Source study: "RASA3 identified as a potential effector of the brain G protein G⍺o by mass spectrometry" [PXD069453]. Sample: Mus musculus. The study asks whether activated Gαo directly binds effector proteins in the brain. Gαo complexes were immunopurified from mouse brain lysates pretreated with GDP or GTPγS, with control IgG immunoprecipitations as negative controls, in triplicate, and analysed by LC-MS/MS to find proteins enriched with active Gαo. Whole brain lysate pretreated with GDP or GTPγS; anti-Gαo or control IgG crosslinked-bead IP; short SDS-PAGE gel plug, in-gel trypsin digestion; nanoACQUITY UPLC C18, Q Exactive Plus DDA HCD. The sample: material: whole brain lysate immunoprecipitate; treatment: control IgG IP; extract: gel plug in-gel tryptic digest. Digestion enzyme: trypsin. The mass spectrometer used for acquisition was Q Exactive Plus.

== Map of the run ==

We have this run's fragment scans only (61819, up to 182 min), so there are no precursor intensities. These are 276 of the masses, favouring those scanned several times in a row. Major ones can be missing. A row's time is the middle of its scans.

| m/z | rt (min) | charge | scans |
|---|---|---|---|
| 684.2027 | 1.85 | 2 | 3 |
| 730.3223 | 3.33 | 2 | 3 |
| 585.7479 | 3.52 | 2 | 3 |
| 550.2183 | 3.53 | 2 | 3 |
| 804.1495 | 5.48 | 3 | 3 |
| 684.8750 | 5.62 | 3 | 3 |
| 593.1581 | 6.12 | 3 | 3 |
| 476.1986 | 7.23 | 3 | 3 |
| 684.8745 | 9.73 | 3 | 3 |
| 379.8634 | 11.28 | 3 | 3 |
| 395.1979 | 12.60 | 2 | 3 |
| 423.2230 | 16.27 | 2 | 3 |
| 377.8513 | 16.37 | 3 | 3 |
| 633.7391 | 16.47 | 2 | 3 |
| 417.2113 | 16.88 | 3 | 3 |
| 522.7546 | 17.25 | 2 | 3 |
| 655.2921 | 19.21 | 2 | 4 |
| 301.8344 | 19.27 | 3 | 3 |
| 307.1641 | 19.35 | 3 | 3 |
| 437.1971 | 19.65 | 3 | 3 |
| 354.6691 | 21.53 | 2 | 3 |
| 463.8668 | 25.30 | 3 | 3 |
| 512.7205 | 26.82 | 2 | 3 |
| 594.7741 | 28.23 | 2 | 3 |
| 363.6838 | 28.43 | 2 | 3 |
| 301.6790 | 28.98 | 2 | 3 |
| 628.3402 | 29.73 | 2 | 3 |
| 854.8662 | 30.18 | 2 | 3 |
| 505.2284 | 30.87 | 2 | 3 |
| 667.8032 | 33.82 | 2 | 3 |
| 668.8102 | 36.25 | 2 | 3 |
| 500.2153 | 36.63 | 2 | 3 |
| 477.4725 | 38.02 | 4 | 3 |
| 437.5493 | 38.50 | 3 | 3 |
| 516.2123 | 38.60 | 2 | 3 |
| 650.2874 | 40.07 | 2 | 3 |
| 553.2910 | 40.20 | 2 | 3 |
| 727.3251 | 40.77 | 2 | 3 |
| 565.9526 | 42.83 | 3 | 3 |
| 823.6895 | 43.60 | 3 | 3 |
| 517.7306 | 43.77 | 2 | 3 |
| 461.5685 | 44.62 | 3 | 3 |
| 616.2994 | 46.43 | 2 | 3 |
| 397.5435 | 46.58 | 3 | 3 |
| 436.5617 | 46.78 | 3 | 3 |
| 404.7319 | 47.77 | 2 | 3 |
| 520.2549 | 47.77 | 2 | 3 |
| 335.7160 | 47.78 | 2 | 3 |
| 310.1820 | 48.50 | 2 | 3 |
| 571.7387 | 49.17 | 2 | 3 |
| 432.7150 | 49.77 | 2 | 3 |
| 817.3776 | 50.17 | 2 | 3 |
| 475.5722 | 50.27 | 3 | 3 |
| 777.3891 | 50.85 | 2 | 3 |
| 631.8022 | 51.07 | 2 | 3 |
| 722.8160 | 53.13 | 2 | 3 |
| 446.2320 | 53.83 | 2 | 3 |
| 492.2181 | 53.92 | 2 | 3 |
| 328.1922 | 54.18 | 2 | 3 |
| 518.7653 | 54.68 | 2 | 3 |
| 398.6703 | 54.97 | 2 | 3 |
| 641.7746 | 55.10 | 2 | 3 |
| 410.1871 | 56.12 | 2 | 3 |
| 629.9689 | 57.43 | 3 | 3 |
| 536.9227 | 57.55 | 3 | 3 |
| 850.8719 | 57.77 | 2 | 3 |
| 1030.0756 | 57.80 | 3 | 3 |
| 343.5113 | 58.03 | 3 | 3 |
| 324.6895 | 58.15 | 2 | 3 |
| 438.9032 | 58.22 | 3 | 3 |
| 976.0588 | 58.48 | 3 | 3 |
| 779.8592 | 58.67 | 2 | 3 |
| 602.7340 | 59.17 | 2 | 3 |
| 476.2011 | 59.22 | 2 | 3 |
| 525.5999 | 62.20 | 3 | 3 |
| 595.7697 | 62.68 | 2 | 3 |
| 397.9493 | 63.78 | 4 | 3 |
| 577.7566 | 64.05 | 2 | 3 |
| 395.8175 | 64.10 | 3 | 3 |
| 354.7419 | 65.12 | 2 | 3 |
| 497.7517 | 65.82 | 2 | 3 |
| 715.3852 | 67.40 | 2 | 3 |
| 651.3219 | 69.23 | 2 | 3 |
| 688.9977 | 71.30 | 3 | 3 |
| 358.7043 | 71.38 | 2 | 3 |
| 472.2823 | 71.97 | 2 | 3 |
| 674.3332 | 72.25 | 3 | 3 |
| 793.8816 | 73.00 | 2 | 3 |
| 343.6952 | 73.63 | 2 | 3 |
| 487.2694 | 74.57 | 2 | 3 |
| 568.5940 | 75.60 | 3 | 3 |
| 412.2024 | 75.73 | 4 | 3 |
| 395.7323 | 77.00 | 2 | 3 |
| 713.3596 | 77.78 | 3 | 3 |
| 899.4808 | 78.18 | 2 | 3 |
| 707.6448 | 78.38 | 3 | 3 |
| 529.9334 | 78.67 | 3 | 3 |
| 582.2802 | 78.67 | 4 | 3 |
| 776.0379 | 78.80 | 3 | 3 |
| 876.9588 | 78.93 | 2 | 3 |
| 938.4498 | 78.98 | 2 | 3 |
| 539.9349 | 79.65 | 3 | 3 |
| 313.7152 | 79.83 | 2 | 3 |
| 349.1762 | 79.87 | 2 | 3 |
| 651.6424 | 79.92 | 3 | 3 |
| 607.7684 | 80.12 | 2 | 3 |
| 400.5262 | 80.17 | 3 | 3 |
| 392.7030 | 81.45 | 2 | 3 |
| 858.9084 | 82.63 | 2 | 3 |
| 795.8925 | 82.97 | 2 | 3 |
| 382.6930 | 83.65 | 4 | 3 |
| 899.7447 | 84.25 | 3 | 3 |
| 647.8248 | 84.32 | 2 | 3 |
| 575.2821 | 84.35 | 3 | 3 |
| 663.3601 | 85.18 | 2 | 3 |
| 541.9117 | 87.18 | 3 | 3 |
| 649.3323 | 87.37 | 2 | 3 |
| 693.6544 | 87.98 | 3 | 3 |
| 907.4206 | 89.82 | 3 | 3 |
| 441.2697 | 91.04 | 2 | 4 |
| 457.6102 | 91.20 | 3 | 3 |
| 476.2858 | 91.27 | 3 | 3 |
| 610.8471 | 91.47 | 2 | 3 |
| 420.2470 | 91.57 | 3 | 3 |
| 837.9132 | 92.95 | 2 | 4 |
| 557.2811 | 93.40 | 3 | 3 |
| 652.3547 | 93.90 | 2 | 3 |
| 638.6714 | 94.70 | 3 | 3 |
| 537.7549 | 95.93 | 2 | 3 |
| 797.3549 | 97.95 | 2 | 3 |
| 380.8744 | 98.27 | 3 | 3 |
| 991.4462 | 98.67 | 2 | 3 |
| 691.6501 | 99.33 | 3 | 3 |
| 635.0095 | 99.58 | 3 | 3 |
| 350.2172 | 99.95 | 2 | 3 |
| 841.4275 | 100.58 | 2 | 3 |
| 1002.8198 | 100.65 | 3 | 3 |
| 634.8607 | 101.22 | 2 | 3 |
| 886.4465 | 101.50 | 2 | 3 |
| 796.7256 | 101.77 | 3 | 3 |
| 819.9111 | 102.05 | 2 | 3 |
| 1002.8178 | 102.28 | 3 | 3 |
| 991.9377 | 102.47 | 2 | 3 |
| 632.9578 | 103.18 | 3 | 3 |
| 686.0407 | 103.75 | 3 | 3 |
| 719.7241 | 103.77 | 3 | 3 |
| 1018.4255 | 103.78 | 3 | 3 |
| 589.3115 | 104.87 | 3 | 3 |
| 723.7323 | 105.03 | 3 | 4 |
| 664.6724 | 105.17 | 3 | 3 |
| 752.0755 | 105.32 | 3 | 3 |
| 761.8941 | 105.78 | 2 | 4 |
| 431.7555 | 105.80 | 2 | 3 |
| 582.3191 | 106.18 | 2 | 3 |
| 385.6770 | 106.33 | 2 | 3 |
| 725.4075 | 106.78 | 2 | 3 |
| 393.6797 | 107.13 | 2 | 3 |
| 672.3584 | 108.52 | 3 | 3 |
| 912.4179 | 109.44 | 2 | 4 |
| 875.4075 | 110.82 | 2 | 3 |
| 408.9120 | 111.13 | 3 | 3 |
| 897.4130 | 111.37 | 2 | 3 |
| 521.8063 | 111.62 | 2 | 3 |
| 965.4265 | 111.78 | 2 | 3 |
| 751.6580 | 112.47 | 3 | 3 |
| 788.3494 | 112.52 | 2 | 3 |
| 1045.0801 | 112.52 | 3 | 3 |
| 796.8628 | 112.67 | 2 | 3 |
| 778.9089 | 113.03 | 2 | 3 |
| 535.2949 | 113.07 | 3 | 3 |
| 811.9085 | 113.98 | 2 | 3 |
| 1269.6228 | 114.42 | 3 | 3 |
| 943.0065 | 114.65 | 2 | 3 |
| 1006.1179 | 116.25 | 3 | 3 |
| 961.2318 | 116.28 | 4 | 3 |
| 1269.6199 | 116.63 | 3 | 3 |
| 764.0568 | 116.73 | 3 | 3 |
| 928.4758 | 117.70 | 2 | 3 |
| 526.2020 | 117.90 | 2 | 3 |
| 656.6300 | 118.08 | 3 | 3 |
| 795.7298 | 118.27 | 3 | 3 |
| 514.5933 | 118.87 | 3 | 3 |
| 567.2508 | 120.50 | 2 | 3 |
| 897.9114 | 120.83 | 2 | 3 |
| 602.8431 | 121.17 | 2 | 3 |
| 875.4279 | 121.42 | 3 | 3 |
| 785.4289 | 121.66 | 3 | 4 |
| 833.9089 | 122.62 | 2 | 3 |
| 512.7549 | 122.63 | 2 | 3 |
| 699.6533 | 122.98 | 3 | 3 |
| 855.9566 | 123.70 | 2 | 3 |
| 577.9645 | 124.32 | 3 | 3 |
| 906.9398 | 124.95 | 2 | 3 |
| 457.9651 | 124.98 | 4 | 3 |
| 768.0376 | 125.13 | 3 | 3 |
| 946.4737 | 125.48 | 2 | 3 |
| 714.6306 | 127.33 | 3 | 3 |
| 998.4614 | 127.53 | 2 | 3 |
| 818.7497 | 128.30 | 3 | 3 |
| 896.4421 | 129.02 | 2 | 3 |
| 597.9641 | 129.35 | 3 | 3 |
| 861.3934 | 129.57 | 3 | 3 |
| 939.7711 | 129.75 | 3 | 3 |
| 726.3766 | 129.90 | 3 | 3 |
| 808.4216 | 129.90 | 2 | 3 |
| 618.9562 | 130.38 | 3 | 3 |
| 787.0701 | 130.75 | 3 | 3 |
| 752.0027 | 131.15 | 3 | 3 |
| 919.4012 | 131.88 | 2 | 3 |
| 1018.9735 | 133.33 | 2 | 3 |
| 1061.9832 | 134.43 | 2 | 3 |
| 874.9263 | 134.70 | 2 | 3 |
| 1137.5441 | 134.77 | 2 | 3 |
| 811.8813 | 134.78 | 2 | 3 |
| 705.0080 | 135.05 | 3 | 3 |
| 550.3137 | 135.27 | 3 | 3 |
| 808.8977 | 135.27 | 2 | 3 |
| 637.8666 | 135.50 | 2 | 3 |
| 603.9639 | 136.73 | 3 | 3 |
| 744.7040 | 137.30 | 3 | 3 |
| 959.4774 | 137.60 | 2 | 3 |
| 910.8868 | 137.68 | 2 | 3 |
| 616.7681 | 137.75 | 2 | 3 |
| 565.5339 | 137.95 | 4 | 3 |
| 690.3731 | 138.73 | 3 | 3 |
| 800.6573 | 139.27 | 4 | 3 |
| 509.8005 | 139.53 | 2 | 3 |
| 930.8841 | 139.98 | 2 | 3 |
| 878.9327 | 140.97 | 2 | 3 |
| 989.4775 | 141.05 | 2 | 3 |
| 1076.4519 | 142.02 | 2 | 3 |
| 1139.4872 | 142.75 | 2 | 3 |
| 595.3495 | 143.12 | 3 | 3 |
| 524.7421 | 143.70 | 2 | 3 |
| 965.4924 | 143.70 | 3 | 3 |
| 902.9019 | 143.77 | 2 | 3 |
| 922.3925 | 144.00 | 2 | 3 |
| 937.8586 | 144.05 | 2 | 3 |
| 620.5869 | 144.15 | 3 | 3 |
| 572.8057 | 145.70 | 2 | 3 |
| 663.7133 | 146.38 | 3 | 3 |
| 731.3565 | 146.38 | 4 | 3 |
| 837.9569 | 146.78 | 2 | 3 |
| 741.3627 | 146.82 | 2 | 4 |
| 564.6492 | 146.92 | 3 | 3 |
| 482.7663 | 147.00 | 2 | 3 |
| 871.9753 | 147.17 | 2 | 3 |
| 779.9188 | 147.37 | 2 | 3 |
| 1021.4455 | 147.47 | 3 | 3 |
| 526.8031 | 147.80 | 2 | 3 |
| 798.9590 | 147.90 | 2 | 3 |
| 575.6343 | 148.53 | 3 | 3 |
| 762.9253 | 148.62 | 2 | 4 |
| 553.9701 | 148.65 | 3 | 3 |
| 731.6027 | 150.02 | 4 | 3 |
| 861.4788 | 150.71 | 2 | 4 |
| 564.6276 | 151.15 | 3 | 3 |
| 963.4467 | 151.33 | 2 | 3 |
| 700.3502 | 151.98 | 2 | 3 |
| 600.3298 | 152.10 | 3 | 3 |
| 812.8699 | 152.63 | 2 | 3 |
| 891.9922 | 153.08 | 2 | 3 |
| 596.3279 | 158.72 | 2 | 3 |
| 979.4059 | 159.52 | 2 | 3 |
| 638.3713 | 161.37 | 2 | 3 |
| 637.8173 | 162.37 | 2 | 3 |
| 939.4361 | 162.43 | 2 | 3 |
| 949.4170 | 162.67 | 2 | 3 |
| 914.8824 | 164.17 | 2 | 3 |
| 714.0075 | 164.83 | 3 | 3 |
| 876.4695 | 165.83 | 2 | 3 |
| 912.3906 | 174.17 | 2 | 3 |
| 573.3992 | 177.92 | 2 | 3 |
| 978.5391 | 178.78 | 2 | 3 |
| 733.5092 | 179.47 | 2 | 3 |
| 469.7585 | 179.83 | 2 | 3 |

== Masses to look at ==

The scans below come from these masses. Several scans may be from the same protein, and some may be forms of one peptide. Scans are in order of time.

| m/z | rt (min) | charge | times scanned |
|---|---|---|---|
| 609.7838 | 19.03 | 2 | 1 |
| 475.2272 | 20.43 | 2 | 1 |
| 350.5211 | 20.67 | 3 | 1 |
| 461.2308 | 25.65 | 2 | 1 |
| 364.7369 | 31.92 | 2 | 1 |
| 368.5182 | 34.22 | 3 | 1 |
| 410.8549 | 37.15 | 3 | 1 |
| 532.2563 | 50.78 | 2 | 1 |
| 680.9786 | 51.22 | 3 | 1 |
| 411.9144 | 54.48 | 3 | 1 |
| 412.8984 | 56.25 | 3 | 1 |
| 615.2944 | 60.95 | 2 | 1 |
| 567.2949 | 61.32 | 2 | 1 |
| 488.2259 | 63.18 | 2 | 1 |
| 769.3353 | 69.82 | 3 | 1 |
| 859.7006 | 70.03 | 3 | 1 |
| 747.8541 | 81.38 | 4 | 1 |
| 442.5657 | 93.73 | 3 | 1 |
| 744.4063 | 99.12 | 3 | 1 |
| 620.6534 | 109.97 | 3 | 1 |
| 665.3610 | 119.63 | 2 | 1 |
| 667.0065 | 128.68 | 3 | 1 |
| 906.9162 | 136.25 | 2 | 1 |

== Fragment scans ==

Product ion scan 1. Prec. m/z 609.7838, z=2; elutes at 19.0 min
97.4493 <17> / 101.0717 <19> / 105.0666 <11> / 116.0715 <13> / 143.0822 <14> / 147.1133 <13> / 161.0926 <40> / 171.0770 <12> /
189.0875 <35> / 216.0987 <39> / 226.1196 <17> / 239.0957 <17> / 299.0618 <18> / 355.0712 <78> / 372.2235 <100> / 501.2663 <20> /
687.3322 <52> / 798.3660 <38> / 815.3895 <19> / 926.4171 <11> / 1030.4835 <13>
Best candidate: STSQQGEEPQK
Estimated confidence: 99%
Fragment matches: 101.0717: immonium Q | 147.1133: y1 | 161.0926: a2 | 171.0770: b2-H2O | 189.0875: b2 | 216.0987: internal SQ | 226.1196: internal PQ | 372.2235: y3 | 501.2663: y4 | 687.3322: y6 | 798.3660: y7-NH3 | 815.3895: y7 | 926.4171: y8-NH3 | 1030.4835: y9

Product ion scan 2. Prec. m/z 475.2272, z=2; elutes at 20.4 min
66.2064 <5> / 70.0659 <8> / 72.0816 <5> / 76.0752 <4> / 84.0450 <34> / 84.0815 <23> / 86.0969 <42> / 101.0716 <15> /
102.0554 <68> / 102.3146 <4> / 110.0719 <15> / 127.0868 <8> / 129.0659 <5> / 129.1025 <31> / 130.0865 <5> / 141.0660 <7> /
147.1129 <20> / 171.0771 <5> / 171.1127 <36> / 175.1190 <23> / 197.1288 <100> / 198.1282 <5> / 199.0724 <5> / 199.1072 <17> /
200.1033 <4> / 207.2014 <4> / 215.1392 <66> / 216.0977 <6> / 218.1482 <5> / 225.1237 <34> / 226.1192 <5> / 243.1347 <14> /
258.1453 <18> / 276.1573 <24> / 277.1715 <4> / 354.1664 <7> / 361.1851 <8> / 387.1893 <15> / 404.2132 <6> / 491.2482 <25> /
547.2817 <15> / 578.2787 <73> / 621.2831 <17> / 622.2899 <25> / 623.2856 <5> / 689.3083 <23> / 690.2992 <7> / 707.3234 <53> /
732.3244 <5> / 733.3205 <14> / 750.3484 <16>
Best candidate: ELESSQEK
Estimated confidence: 99%
Fragment matches: 84.0450: immonium E-H2O | 84.0815: immonium K-NH3 | 86.0969: immonium L/I | 101.0716: immonium Q | 102.0554: a1 | 129.1025: y1-H2O | 130.0865: y1-NH3 | 147.1129: y1 | 215.1392: a2 | 216.0977: internal SQ | 225.1237: b2-H2O | 243.1347: b2 | 258.1453: y2-H2O | 276.1573: y2 | 354.1664: y6 2+ | 387.1893: y3-NH3 | 404.2132: y3 | 491.2482: y4 | 578.2787: y5 | 689.3083: y6-H2O | 690.2992: y6-NH3 | 707.3234: y6

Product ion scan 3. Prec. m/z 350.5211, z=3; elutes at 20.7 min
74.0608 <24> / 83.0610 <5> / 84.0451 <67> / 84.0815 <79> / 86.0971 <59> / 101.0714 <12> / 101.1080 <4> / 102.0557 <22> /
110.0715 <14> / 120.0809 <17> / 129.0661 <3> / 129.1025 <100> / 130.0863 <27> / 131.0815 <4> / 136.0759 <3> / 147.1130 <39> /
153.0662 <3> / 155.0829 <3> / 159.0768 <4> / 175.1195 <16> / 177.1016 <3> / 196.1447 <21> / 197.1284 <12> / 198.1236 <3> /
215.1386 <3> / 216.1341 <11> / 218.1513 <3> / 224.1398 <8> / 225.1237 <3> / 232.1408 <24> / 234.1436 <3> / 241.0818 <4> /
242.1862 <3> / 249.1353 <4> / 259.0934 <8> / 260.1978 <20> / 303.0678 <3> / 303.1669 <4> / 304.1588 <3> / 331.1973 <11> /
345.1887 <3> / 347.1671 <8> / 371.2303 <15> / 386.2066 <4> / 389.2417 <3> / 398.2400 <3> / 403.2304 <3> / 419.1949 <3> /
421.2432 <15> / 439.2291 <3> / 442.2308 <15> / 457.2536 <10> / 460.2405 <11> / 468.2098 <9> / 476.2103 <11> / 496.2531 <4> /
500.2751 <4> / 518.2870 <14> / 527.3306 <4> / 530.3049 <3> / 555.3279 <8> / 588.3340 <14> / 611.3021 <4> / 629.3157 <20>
Best candidate: KSSTQEEIK
Estimated confidence: 95%
Fragment matches: 74.0608: y1 2+ | 84.0451: immonium E-H2O | 84.0815: immonium K-NH3 | 86.0971: immonium L/I | 101.0714: immonium Q | 101.1080: a1 | 102.0557: immonium E | 129.1025: y1-H2O | 130.0863: y1-NH3 | 147.1130: y1 | 198.1236: b2-H2O | 216.1341: b2 | 242.1862: y2-H2O | 260.1978: y2 | 303.1669: b3 | 371.2303: y3-H2O | 386.2066: b4-H2O | 389.2417: y3 | 500.2751: y4-H2O | 518.2870: y4 | 629.3157: y5-NH3

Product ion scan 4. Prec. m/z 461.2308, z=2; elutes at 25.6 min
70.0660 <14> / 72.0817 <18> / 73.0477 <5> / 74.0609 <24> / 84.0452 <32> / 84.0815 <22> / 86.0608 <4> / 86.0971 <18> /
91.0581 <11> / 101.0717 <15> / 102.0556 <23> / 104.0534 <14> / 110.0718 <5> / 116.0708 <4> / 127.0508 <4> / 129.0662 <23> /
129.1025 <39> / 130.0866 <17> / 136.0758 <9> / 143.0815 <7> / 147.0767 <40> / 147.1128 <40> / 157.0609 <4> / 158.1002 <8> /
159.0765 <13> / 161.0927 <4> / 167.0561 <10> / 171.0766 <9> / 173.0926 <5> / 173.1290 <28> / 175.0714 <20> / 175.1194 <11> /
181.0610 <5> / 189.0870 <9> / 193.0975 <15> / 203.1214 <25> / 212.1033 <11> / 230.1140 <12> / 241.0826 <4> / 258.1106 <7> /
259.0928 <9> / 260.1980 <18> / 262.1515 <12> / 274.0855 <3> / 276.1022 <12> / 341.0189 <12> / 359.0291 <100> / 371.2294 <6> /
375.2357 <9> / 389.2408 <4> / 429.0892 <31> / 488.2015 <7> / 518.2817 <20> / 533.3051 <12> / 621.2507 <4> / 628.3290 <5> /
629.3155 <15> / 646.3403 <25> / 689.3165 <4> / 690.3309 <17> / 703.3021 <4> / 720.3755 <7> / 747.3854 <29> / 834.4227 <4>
Relative to scan 3, this peptide measures about 128.09 Da lighter. Recurring here: scan 3's y1, y2, y3 and y4. Moved by the same mass: scan 3's b3 to 175.0714 (b2 here).
Best candidate: SSTQEEIK
Estimated confidence: 99%
Fragment matches: 74.0609: immonium T | 84.0452: immonium E-H2O | 84.0815: immonium K-NH3 | 86.0971: immonium L/I | 101.0717: immonium Q | 102.0556: immonium E | 129.1025: y1-H2O | 130.0866: y1-NH3 | 147.0767: a2 | 147.1128: y1 | 157.0609: b2-H2O | 175.0714: b2 | 258.1106: b3-H2O | 260.1980: y2 | 371.2294: y3-H2O | 389.2408: y3 | 488.2015: internal TQEE | 518.2817: y4 | 628.3290: y5-H2O | 629.3155: y5-NH3 | 646.3403: y5 | 747.3854: y6 | 834.4227: y7

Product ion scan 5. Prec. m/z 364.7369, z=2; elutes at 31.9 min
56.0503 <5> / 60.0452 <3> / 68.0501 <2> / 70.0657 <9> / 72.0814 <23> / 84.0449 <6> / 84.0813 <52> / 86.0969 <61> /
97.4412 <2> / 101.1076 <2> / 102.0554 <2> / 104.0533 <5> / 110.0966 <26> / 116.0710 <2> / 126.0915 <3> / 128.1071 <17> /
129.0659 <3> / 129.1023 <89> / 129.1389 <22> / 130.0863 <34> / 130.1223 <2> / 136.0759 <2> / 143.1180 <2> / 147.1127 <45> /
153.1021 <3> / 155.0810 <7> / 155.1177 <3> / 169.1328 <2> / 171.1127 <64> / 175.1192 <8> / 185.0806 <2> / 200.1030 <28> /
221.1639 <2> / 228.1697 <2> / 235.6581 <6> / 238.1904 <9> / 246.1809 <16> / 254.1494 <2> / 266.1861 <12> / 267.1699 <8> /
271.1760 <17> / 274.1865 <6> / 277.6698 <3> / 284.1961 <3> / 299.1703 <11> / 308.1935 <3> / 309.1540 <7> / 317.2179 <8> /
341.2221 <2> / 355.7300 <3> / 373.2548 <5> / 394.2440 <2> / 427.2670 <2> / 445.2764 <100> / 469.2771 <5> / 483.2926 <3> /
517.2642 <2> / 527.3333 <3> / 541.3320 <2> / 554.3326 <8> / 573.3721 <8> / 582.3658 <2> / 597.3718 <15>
Best candidate: [Acetyl]-LKGAAVK
Estimated confidence: 85%
Also possible: something else (confidence 15%)
Fragment matches: 72.0814: immonium V | 84.0813: immonium K-NH3 | 86.0969: immonium L/I | 101.1076: immonium K | 128.1071: a1 | 129.0659: internal GA | 129.1023: y1-H2O | 130.0863: y1-NH3 | 143.1180: internal AV-CO | 147.1127: y1 | 171.1127: internal AV | 200.1030: internal GAA | 228.1697: y2-H2O | 246.1809: y2 | 266.1861: b2-H2O | 267.1699: b2-NH3 | 284.1961: b2 | 299.1703: internal GAAV | 317.2179: y3 | 341.2221: b3 | 355.7300: parent-H2O 2+ | 394.2440: b4-H2O | 445.2764: y5 | 483.2926: b5 | 573.3721: y6 | 582.3658: b6

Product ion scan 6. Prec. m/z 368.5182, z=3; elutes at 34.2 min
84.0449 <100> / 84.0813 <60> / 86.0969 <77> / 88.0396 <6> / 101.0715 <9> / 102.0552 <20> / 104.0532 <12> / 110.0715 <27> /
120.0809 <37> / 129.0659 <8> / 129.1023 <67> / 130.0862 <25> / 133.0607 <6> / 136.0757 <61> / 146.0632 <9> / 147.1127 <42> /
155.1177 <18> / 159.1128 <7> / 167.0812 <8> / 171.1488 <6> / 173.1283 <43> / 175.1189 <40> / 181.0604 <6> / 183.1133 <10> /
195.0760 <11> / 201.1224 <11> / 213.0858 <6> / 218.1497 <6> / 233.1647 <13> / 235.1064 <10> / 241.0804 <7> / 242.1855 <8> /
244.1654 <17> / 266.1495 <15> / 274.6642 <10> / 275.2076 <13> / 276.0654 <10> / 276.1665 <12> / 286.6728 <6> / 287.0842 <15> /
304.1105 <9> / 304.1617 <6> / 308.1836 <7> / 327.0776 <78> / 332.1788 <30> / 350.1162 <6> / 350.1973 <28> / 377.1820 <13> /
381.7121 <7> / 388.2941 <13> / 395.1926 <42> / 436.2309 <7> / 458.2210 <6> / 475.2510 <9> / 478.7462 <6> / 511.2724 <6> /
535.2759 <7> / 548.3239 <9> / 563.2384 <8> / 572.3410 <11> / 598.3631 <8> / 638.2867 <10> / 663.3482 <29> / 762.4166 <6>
Best candidate: [Gln->pyro-Glu]-QETVDC[Carbamidomethyl]LKK
Estimated confidence: 99%
Fragment matches: 84.0449: a1 | 84.0813: immonium K-NH3 | 86.0969: immonium L/I | 88.0396: immonium D | 101.0715: immonium Q | 102.0552: immonium E | 129.1023: y1-H2O | 130.0862: y1-NH3 | 147.1127: y1 | 213.0858: a2 | 241.0804: b2 | 266.1495: y4-NH3 2+ | 274.6642: y4 2+ | 275.2076: y2 | 332.1788: y5 2+ | 381.7121: y6 2+ | 388.2941: y3 | 548.3239: y4 | 663.3482: y5 | 762.4166: y6

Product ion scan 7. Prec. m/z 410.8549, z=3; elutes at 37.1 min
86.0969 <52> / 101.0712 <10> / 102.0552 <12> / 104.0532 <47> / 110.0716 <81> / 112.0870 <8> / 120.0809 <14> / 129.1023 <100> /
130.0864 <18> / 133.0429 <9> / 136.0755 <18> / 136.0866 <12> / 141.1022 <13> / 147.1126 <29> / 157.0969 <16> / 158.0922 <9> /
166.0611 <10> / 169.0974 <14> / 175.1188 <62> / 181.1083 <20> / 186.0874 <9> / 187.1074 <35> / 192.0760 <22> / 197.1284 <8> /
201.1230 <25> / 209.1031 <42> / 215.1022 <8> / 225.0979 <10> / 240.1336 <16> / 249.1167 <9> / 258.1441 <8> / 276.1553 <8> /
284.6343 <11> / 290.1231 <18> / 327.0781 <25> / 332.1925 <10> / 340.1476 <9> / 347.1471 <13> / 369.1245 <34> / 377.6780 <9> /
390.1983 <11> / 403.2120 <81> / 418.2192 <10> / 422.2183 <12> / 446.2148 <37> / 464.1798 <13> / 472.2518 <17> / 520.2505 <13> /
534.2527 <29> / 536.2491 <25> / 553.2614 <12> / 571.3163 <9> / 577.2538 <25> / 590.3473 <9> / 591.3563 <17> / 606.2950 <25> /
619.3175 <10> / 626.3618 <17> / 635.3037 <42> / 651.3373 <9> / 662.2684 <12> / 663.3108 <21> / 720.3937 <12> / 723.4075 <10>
Best candidate: AHYSHTMPMR
Estimated confidence: 99%
Fragment matches: 104.0532: immonium M | 110.0716: immonium H | 112.0870: immonium R-NH3 | 136.0755: immonium Y | 158.0922: y1-NH3 | 175.1188: y1 | 181.1083: a2 | 209.1031: b2 | 340.1476: b6-H2O 2+ | 377.6780: y6-H2O 2+ | 403.2120: y3 | 534.2527: y4 | 635.3037: y5

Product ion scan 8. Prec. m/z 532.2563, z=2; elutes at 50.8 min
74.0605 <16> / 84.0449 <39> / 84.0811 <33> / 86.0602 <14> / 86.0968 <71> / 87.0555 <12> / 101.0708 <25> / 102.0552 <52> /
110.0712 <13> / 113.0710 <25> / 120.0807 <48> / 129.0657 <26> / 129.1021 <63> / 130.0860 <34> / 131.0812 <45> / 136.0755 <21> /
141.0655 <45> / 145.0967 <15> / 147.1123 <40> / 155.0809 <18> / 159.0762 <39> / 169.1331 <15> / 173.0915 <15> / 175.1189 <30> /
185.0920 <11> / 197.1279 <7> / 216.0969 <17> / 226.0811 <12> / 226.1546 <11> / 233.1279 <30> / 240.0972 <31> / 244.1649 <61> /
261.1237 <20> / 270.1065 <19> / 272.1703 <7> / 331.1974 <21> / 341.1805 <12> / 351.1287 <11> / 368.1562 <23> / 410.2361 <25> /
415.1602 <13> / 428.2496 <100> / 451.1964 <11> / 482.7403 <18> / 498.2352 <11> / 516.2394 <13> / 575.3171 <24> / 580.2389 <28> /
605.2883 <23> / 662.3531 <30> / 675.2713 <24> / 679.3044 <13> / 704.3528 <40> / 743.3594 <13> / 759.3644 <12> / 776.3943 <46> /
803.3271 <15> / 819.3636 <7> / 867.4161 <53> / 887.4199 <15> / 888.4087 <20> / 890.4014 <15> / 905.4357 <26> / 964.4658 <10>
Best candidate: GTENSFPSPK
Estimated confidence: 99%
Fragment matches: 74.0605: immonium T | 84.0449: immonium E-H2O | 84.0811: immonium K-NH3 | 87.0555: immonium N | 102.0552: immonium E | 120.0807: immonium F | 129.1021: y1-H2O | 130.0860: y1-NH3 | 131.0812: a2 | 141.0655: b2-H2O | 147.1123: y1 | 159.0762: b2 | 185.0920: internal PS | 226.1546: y2-H2O | 244.1649: y2 | 270.1065: b3-H2O | 331.1974: y3 | 410.2361: y4-H2O | 428.2496: y4 | 575.3171: y5 | 662.3531: y6 | 759.3644: y7-NH3 | 776.3943: y7 | 803.3271: b8-NH3 | 887.4199: y8-H2O | 888.4087: y8-NH3 | 905.4357: y8

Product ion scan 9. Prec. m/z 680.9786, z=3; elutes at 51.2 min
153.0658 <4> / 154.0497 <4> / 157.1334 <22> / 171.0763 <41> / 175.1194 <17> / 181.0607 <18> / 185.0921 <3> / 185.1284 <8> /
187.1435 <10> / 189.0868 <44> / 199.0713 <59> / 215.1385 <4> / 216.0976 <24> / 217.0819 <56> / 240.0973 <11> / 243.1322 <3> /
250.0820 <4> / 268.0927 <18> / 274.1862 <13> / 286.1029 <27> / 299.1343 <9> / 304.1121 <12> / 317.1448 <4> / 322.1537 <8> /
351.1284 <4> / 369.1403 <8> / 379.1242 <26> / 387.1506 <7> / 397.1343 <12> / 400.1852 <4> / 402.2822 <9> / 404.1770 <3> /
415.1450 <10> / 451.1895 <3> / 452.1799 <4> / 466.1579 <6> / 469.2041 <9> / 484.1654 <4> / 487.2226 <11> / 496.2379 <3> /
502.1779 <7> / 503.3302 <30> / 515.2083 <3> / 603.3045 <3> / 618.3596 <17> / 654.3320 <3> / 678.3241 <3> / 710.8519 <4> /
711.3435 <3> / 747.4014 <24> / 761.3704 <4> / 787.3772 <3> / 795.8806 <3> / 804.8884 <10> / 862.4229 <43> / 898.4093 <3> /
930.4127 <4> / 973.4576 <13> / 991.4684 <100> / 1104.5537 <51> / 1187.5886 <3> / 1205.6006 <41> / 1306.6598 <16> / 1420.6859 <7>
Best candidate: ESSESTNTTIEDEDTKVR
Estimated confidence: 99%
Fragment matches: 175.1194: y1 | 187.1435: internal TI-CO | 189.0868: a2 | 199.0713: b2-H2O | 215.1385: internal TI | 216.0976: internal TN | 217.0819: b2 | 243.1322: internal IE | 274.1862: y2 | 286.1029: b3-H2O | 299.1343: internal TNT-H2O | 304.1121: b3 | 317.1448: internal TNT | 402.2822: y3 | 404.1770: internal STNT | 415.1450: b4-H2O | 496.2379: y8 2+ | 502.1779: b5-H2O | 503.3302: y4 | 603.3045: y10 2+ | 618.3596: y5 | 710.8519: y12 2+ | 747.4014: y6 | 761.3704: y13 2+ | 795.8806: y14-H2O 2+ | 804.8884: y14 2+ | 862.4229: y7 | 973.4576: y8-H2O | 991.4684: y8 | 1104.5537: y9 | 1187.5886: y10-H2O | 1205.6006: y10 | 1306.6598: y11 | 1420.6859: y12

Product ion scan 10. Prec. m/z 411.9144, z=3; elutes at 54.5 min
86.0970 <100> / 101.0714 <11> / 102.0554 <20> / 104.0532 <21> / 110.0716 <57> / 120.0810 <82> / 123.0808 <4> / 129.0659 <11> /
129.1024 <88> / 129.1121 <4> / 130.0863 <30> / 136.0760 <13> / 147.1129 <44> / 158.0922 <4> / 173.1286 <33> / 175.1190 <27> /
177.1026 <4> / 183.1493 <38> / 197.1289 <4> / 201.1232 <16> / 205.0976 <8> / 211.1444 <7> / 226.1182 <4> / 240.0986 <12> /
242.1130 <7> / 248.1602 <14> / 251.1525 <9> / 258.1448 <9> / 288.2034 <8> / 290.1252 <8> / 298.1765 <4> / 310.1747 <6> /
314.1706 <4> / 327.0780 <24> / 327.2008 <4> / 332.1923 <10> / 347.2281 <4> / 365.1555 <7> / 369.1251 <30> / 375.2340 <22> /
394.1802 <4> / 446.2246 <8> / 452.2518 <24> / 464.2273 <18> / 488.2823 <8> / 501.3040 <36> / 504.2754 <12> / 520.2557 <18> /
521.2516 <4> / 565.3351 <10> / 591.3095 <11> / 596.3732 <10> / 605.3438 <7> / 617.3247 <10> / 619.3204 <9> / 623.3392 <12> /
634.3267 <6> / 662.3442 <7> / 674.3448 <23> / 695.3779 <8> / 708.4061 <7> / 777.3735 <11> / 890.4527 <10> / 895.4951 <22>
Best candidate: KPISLGHPGSLK
Estimated confidence: 98%
Fragment matches: 86.0970: immonium L/I | 110.0716: immonium H | 129.1024: y1-H2O | 130.0863: y1-NH3 | 147.1129: y1 | 242.1130: internal PGS | 251.1525: y5 2+ | 258.1448: internal SLG | 298.1765: internal PIS | 347.2281: y3 | 501.3040: y5 | 596.3732: b6 | 695.3779: y7 | 895.4951: y9

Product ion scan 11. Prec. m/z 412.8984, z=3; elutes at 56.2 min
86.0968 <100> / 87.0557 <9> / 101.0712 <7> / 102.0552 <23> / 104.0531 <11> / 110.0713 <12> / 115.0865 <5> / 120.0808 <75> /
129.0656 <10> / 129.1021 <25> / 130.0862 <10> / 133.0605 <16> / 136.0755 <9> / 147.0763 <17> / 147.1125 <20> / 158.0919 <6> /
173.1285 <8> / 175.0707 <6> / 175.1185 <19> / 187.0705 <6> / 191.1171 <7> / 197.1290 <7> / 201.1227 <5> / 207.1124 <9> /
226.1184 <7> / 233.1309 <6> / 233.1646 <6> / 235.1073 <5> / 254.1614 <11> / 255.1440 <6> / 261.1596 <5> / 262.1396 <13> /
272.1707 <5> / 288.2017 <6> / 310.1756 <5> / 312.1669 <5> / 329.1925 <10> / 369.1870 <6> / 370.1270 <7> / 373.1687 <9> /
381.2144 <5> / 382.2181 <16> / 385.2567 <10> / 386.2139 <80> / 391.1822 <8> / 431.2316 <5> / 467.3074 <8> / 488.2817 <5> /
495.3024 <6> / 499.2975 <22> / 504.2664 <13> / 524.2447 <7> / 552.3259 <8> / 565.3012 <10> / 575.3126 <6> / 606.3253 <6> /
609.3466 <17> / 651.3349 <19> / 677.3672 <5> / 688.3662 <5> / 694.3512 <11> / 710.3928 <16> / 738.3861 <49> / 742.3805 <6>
Best candidate: RPQIGGELGGPR
Estimated confidence: 99%
Fragment matches: 86.0968: immonium L/I | 101.0712: immonium Q | 102.0552: immonium E | 158.0919: y1-NH3 | 175.1185: y1 | 187.0705: internal GE | 226.1184: internal PQ | 254.1614: b2 | 255.1440: y2-NH3 | 272.1707: y2 | 312.1669: y3-NH3 | 329.1925: y3 | 369.1870: y4-NH3 | 382.2181: b3 | 386.2139: y4 | 467.3074: a4 | 495.3024: b4 | 499.2975: y5 | 552.3259: b5 | 609.3466: b6 | 710.3928: a7 | 738.3861: b7 | 742.3805: y8

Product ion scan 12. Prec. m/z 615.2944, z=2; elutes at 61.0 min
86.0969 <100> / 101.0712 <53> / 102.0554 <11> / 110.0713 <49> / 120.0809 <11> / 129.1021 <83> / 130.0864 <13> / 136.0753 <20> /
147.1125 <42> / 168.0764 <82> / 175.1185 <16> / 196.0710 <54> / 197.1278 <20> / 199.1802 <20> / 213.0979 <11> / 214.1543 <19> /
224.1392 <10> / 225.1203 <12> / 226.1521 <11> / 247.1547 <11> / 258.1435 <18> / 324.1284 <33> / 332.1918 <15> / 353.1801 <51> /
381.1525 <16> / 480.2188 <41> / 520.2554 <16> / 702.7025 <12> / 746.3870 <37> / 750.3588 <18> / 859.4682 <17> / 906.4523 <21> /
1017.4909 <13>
Best candidate: none found

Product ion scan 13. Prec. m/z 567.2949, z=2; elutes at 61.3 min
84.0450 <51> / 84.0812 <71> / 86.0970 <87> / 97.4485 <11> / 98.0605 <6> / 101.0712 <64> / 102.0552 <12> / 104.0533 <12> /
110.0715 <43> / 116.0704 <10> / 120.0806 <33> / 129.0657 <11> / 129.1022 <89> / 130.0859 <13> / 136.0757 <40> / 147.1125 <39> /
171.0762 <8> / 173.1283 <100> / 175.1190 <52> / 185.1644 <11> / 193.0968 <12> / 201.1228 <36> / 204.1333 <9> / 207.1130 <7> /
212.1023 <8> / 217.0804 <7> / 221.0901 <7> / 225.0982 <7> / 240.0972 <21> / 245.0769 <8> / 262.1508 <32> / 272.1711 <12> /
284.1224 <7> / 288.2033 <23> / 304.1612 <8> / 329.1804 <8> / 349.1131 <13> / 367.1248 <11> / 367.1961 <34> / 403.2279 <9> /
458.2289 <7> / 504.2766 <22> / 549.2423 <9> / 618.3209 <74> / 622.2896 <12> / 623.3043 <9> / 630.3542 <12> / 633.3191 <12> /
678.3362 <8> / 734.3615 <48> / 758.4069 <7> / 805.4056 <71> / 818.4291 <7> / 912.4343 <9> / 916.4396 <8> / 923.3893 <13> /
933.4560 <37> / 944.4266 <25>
Best candidate: SLQATESELR
Estimated confidence: 99%
Fragment matches: 84.0450: immonium E-H2O | 86.0970: immonium L/I | 101.0712: immonium Q | 102.0552: immonium E | 173.1283: a2 | 175.1190: y1 | 201.1228: b2 | 288.2033: y2 | 329.1804: b3 | 458.2289: y8-H2O 2+ | 504.2766: y4 | 633.3191: y5 | 734.3615: y6 | 805.4056: y7 | 916.4396: y8-NH3 | 933.4560: y8

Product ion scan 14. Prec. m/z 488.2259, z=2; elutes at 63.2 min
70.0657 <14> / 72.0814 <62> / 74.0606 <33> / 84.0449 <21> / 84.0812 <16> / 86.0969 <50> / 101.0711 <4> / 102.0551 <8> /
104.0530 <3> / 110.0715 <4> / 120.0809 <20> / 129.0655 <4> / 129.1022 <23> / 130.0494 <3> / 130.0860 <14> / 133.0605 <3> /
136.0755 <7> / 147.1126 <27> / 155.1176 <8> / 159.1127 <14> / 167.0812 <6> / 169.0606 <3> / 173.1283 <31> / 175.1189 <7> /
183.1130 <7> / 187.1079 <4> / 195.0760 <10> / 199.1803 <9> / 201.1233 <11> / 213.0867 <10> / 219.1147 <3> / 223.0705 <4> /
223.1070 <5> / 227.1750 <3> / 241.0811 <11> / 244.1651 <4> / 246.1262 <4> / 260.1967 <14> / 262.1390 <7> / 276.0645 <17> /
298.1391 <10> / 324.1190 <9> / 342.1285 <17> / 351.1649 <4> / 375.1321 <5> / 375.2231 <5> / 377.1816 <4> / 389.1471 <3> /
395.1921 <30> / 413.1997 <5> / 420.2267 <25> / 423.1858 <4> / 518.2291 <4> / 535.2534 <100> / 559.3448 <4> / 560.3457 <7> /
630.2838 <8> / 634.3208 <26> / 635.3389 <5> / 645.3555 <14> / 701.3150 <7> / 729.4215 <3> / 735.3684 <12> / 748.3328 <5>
Relative to scan 6, the neutral mass is about 128.10 Da lighter. Shared peaks include that scan's b2 and y1. Moved by the same mass: that scan's y3 to 260.1967 (y2 here), y4 to 420.2267 (y3 here), y5 to 535.2534 (y4 here), y6 to 634.3208 (y5 here).
Best candidate: [Gln->pyro-Glu]-QETVDC[Carbamidomethyl]LK
Estimated confidence: 99%
Fragment matches: 72.0814: immonium V | 74.0606: immonium T | 84.0449: a1 | 84.0812: immonium K-NH3 | 86.0969: immonium L/I | 101.0711: immonium Q | 102.0551: immonium E | 129.1022: y1-H2O | 130.0860: y1-NH3 | 147.1126: y1 | 173.1283: internal TV-CO | 183.1130: internal TV-H2O | 201.1233: internal TV | 213.0867: a2 | 223.0705: b2-H2O | 241.0811: b2 | 260.1967: y2 | 276.0645: internal DC[Carbamidomethyl] | 324.1190: b3-H2O | 342.1285: b3 | 375.1321: internal VDC[Carbamidomethyl] | 389.1471: internal DC[Carbamidomethyl]L | 420.2267: y3 | 423.1858: b4-H2O | 518.2291: y4-NH3 | 535.2534: y4 | 634.3208: y5 | 735.3684: y6

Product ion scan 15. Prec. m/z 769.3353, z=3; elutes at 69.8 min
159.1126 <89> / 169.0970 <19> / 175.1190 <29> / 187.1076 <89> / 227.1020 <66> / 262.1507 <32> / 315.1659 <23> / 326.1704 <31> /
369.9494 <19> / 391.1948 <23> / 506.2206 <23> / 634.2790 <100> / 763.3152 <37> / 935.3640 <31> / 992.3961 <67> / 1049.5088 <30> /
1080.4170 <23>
Best candidate: SVQPEVELSGGSGSGGDEGADESR
Estimated confidence: 90%
Fragment matches: 159.1126: a2 | 169.0970: b2-H2O | 175.1190: y1 | 187.1076: b2 | 227.1020: internal PE | 262.1507: y2 | 315.1659: b3 | 326.1704: internal PEV | 391.1948: y3 | 506.2206: y4 | 634.2790: y6 | 763.3152: y7 | 935.3640: y9 | 992.3961: y10

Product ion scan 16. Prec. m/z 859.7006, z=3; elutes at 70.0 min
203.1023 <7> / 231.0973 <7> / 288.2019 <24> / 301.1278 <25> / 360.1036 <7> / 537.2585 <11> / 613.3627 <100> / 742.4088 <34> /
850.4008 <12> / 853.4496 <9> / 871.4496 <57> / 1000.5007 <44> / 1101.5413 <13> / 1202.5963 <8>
Best candidate: YHHVNSYDEDDTTEEEPVEIR
Estimated confidence: 90%
Fragment matches: 203.1023: internal TT | 231.0973: internal TE | 288.2019: y2 | 301.1278: b2 | 360.1036: internal DED | 537.2585: b4 | 613.3627: y5 | 742.4088: y6 | 853.4496: y7-H2O | 871.4496: y7 | 1000.5007: y8 | 1101.5413: y9 | 1202.5963: y10

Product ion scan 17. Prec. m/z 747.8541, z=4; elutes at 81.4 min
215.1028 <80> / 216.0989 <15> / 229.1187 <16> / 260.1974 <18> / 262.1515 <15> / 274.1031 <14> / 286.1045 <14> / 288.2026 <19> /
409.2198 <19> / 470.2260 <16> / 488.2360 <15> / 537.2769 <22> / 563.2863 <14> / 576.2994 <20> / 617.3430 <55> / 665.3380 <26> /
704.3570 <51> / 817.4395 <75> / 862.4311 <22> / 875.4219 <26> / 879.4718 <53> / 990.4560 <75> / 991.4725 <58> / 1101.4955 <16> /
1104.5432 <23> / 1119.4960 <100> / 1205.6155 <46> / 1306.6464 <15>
Relative to scan 9, the neutral mass is about 947.47 Da heavier. Shared peaks include scan 9's y7, y8, y9, y10 and y11.
Best candidate: KSSSSVQLMESSESTNTTIEDEDTKVR
Estimated confidence: 90%
Fragment matches: 216.0989: internal TN | 409.2198: b8 2+ | 576.2994: b6 | 704.3570: b7 | 817.4395: b8 | 862.4311: y7 | 990.4560: b19-H2O 2+ | 991.4725: y8 | 1104.5432: y9 | 1205.6155: y10 | 1306.6464: y11

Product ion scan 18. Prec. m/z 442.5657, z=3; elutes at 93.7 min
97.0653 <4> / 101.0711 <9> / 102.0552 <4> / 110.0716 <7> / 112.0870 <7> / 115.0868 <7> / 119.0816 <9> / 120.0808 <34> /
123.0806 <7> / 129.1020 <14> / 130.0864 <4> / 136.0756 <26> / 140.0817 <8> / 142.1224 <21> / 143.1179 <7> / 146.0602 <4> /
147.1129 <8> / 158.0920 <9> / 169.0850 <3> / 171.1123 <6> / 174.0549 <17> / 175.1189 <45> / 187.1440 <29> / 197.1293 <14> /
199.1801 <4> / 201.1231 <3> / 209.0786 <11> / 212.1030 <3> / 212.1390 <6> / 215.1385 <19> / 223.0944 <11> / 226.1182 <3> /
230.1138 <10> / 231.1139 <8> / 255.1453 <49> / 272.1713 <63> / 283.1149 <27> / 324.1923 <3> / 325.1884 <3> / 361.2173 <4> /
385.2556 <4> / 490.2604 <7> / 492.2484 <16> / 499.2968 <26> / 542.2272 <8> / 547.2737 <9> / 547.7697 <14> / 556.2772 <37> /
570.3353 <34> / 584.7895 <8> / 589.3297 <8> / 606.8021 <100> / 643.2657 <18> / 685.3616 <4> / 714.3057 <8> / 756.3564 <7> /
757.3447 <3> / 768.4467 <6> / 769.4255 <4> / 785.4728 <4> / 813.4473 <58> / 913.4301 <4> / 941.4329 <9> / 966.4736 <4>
Best candidate: ITQYLDAGGIPR + a sodium ion in place of a proton (+21.982 Da) (site open)
Estimated confidence: 90%
Fragment matches: 101.0711: immonium Q | 112.0870: immonium R-NH3 | 136.0756: immonium Y | 143.1179: internal GI-CO | 158.0920: y1-NH3 | 171.1123: internal GI | 175.1189: y1 | 187.1440: a2 | 197.1293: b2-H2O | 212.1030: internal TQ-H2O | 215.1385: b2 | 230.1138: internal TQ | 255.1453: y2-NH3 | 272.1713: y2 | 325.1884: b3-H2O | 385.2556: y3 | 492.2484: y9 2+ | 499.2968: y5 | 547.2737: y10-H2O 2+ | 547.7697: y10-NH3 2+ | 556.2772: y10 2+ | 570.3353: y6 | 606.8021: y11 2+ | 756.3564: b6 | 941.4329: b9 | 966.4736: y9-NH3

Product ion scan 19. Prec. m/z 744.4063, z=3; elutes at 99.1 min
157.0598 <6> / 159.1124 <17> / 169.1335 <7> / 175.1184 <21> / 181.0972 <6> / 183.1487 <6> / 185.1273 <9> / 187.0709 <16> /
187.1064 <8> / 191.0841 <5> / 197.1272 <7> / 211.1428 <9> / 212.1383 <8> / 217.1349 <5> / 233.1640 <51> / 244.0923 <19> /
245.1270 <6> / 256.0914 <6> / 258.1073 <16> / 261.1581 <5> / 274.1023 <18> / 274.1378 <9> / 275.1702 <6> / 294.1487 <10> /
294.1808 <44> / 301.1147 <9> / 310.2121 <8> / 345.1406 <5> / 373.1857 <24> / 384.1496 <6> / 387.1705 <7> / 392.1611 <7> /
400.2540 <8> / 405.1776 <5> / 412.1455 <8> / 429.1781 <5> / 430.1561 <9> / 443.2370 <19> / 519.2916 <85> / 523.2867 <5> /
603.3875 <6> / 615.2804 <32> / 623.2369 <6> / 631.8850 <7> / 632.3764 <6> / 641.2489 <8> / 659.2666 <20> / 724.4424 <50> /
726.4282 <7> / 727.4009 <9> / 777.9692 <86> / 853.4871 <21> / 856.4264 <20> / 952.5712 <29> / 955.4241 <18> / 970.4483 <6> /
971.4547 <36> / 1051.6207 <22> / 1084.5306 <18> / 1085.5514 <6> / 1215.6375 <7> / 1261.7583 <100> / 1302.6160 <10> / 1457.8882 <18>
Best candidate: SSSGEAGTPPVPIVVEPARPGVK
Estimated confidence: 90%
Fragment matches: 157.0598: b2-H2O | 244.0923: b3-H2O | 256.0914: internal SGE-H2O | 258.1073: internal GEA | 274.1023: internal SGE | 294.1808: internal PPV | 301.1147: b4-H2O | 310.2121: internal VPI | 345.1406: internal SGEA | 400.2540: y4 | 430.1561: b5-H2O | 603.3875: internal PPVPIV | 659.2666: b8-H2O | 724.4424: y7 | 777.9692: y15 2+ | 853.4871: y8 | 970.4483: b11 | 1051.6207: y10 | 1261.7583: y12 | 1457.8882: y14

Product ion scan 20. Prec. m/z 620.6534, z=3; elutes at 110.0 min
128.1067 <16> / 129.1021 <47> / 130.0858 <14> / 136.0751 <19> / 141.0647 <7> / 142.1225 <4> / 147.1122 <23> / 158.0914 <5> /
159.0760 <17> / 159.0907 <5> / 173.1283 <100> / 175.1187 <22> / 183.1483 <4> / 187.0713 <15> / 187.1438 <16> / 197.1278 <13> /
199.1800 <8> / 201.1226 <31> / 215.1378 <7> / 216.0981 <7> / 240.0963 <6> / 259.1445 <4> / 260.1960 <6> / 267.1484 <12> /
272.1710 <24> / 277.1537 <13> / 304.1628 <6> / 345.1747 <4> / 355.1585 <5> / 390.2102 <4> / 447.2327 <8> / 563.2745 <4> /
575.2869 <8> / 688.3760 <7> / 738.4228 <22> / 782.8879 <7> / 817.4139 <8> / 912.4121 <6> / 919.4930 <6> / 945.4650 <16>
Best candidate: GESSLEALKQELQGSQR
Estimated confidence: 99%
Fragment matches: 158.0914: y1-NH3 | 159.0760: a2 | 175.1187: y1 | 187.0713: b2 | 390.2102: y3 | 447.2327: y4 | 575.2869: y5 | 688.3760: y6 | 817.4139: y7 | 945.4650: y8

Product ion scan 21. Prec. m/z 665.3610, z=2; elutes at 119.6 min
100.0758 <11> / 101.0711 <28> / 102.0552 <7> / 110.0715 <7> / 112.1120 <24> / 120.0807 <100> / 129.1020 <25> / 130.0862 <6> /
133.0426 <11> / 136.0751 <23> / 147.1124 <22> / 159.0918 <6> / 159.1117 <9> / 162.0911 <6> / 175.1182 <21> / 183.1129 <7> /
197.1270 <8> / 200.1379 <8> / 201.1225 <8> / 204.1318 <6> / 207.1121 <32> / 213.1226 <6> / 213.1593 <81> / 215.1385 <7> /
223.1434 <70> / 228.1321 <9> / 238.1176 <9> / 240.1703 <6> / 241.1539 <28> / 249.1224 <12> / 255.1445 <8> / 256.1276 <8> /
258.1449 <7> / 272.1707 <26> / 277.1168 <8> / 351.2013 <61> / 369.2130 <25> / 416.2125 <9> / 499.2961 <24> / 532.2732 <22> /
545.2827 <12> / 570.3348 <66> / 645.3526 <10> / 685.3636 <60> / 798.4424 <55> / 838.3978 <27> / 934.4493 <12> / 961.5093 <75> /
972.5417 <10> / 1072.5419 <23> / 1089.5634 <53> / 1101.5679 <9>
Against scan 18, the neutral mass is about 4.03 Da heavier. Recurring here: that scan's y1, y2, y5 and y6.
Best candidate: [Delta:H(2)C(2)]-ITQYLDAGGIPR
Estimated confidence: 85%
Also possible: something else (confidence 15%)
Fragment matches: 101.0711: immonium Q | 112.1120: a1 | 136.0751: immonium Y | 175.1182: y1 | 213.1593: a2 | 223.1434: b2-H2O | 228.1321: internal GGI | 241.1539: b2 | 255.1445: y2-NH3 | 272.1707: y2 | 351.2013: b3-H2O | 369.2130: b3 | 499.2961: y5 | 532.2732: b4 | 545.2827: y10 2+ | 570.3348: y6 | 645.3526: b5 | 685.3636: y7 | 798.4424: y8 | 961.5093: y9 | 1072.5419: y10-NH3 | 1089.5634: y10

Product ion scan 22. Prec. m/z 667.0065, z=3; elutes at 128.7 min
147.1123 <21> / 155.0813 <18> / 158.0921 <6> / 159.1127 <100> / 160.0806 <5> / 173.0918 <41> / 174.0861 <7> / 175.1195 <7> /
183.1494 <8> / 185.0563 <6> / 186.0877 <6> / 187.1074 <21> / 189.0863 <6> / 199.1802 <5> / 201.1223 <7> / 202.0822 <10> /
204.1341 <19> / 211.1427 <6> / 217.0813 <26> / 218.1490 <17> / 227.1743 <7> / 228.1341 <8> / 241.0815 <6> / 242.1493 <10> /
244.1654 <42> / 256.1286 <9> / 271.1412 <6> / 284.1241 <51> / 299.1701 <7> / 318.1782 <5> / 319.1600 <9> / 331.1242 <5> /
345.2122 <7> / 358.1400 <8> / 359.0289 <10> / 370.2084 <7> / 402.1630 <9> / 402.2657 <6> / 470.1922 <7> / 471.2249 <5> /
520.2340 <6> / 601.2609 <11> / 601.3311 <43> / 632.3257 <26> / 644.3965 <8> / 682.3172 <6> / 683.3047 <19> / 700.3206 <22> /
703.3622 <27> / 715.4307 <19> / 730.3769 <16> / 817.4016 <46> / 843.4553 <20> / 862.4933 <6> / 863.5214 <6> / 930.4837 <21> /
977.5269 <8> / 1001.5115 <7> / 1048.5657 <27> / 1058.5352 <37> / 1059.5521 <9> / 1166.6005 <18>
Best candidate: NSEAQAVIQGALNASEATPK
Estimated confidence: 99%
Fragment matches: 147.1123: y1 | 174.0861: a2 | 185.0563: b2-NH3 | 202.0822: b2 | 242.1493: internal GAL | 244.1654: y2 | 271.1412: internal AQA | 299.1701: internal QAV | 331.1242: b3 | 345.2122: y3 | 370.2084: internal AQAV | 402.1630: b4 | 601.2609: b6 | 632.3257: y6 | 682.3172: b7-H2O | 683.3047: b7-NH3 | 700.3206: b7 | 703.3622: y7 | 817.4016: y8 | 930.4837: y9 | 1001.5115: y10 | 1058.5352: y11

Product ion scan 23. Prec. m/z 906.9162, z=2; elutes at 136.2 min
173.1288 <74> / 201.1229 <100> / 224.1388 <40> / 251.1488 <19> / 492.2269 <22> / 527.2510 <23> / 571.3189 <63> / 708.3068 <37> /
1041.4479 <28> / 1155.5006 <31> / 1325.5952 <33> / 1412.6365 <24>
Best candidate: SLAESGLNWFSESEEK
Estimated confidence: 90%
Fragment matches: 173.1288: a2 | 201.1229: b2 | 492.2269: y4 | 527.2510: b6-H2O | 708.3068: y6 | 1041.4479: y8 | 1155.5006: y9 | 1325.5952: y11 | 1412.6365: y12

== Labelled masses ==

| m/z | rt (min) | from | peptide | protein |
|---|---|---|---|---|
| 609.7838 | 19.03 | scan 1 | STSQQGEEPQK | Syn3 |
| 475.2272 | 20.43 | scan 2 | ELESSQEK | Nav1 |
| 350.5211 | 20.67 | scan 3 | KSSTQEEIK | Cfl2 |
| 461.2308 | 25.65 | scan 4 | SSTQEEIK | Cfl2 |
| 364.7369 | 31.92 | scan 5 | [Acetyl]-LKGAAVK | Camk2a |
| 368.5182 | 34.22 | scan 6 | [Gln->pyro-Glu]-QETVDC[Carbamidomethyl]LKK | Camk2a (or a close relative) |
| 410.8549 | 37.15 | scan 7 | AHYSHTMPMR | Nav1 |
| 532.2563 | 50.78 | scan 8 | GTENSFPSPK | Ndel1 |
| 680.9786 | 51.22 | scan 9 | ESSESTNTTIEDEDTKVR | Camk2a |
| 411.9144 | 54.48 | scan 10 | KPISLGHPGSLK | Nav1 |
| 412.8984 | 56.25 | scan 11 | RPQIGGELGGPR | Slc8a2 |
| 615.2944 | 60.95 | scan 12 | unknown | - |
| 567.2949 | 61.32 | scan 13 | SLQATESELR | Crocc |
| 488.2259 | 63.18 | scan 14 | [Gln->pyro-Glu]-QETVDC[Carbamidomethyl]LK | Camk2a (or a close relative) |
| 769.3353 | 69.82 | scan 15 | SVQPEVELSGGSGSGGDEGADESR | Nav1 |
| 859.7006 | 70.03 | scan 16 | YHHVNSYDEDDTTEEEPVEIR | Mast1 |
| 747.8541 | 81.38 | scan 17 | KSSSSVQLMESSESTNTTIEDEDTKVR | a variant or close relative of Camk2a |
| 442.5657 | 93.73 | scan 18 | ITQYLDAGGIPR with a sodium ion in place of a proton (+21.982 Da) (unlocalised) | Camk2a |
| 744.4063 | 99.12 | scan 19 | SSSGEAGTPPVPIVVEPARPGVK | Mast1 |
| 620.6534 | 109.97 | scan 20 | GESSLEALKQELQGSQR | Crocc |
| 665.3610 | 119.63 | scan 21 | [Delta:H(2)C(2)]-ITQYLDAGGIPR | Camk2a |
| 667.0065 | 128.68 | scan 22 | NSEAQAVIQGALNASEATPK | Nav1 |
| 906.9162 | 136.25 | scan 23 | SLAESGLNWFSESEEK | Nav1 |

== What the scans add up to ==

- Scans 2, 7, 10, 15, 22 and 23: 6 peptides of Neuron navigator 1 (Nav1, Q8CH77). These scans cover residues 8-31, 355-364, 467-482, 522-533, 1087-1094 and 1151-1170 of its 1875 residues.
- Scans 3 and 4: 2 peptides of Cofilin-2 (Cfl2, P45591). These scans cover residues 22-30 of its 166 residues.
- Scans 5, 6, 9, 14, 17, 18 and 21: 6 peptides of Calcium/calmodulin-dependent protein kinase type II subunit alpha (Camk2a, P11798) or of its close relatives.
- Scans 13 and 20: 2 peptides of Rootletin (Crocc, Q8CJ40). These scans cover residues 1335-1351 and 1601-1610 of its 2009 residues.
- Scans 16 and 19: 2 peptides of Microtubule-associated serine/threonine-protein kinase 1 (Mast1, Q9R1L5). These scans cover residues 684-704 and 1425-1447 of its 1570 residues.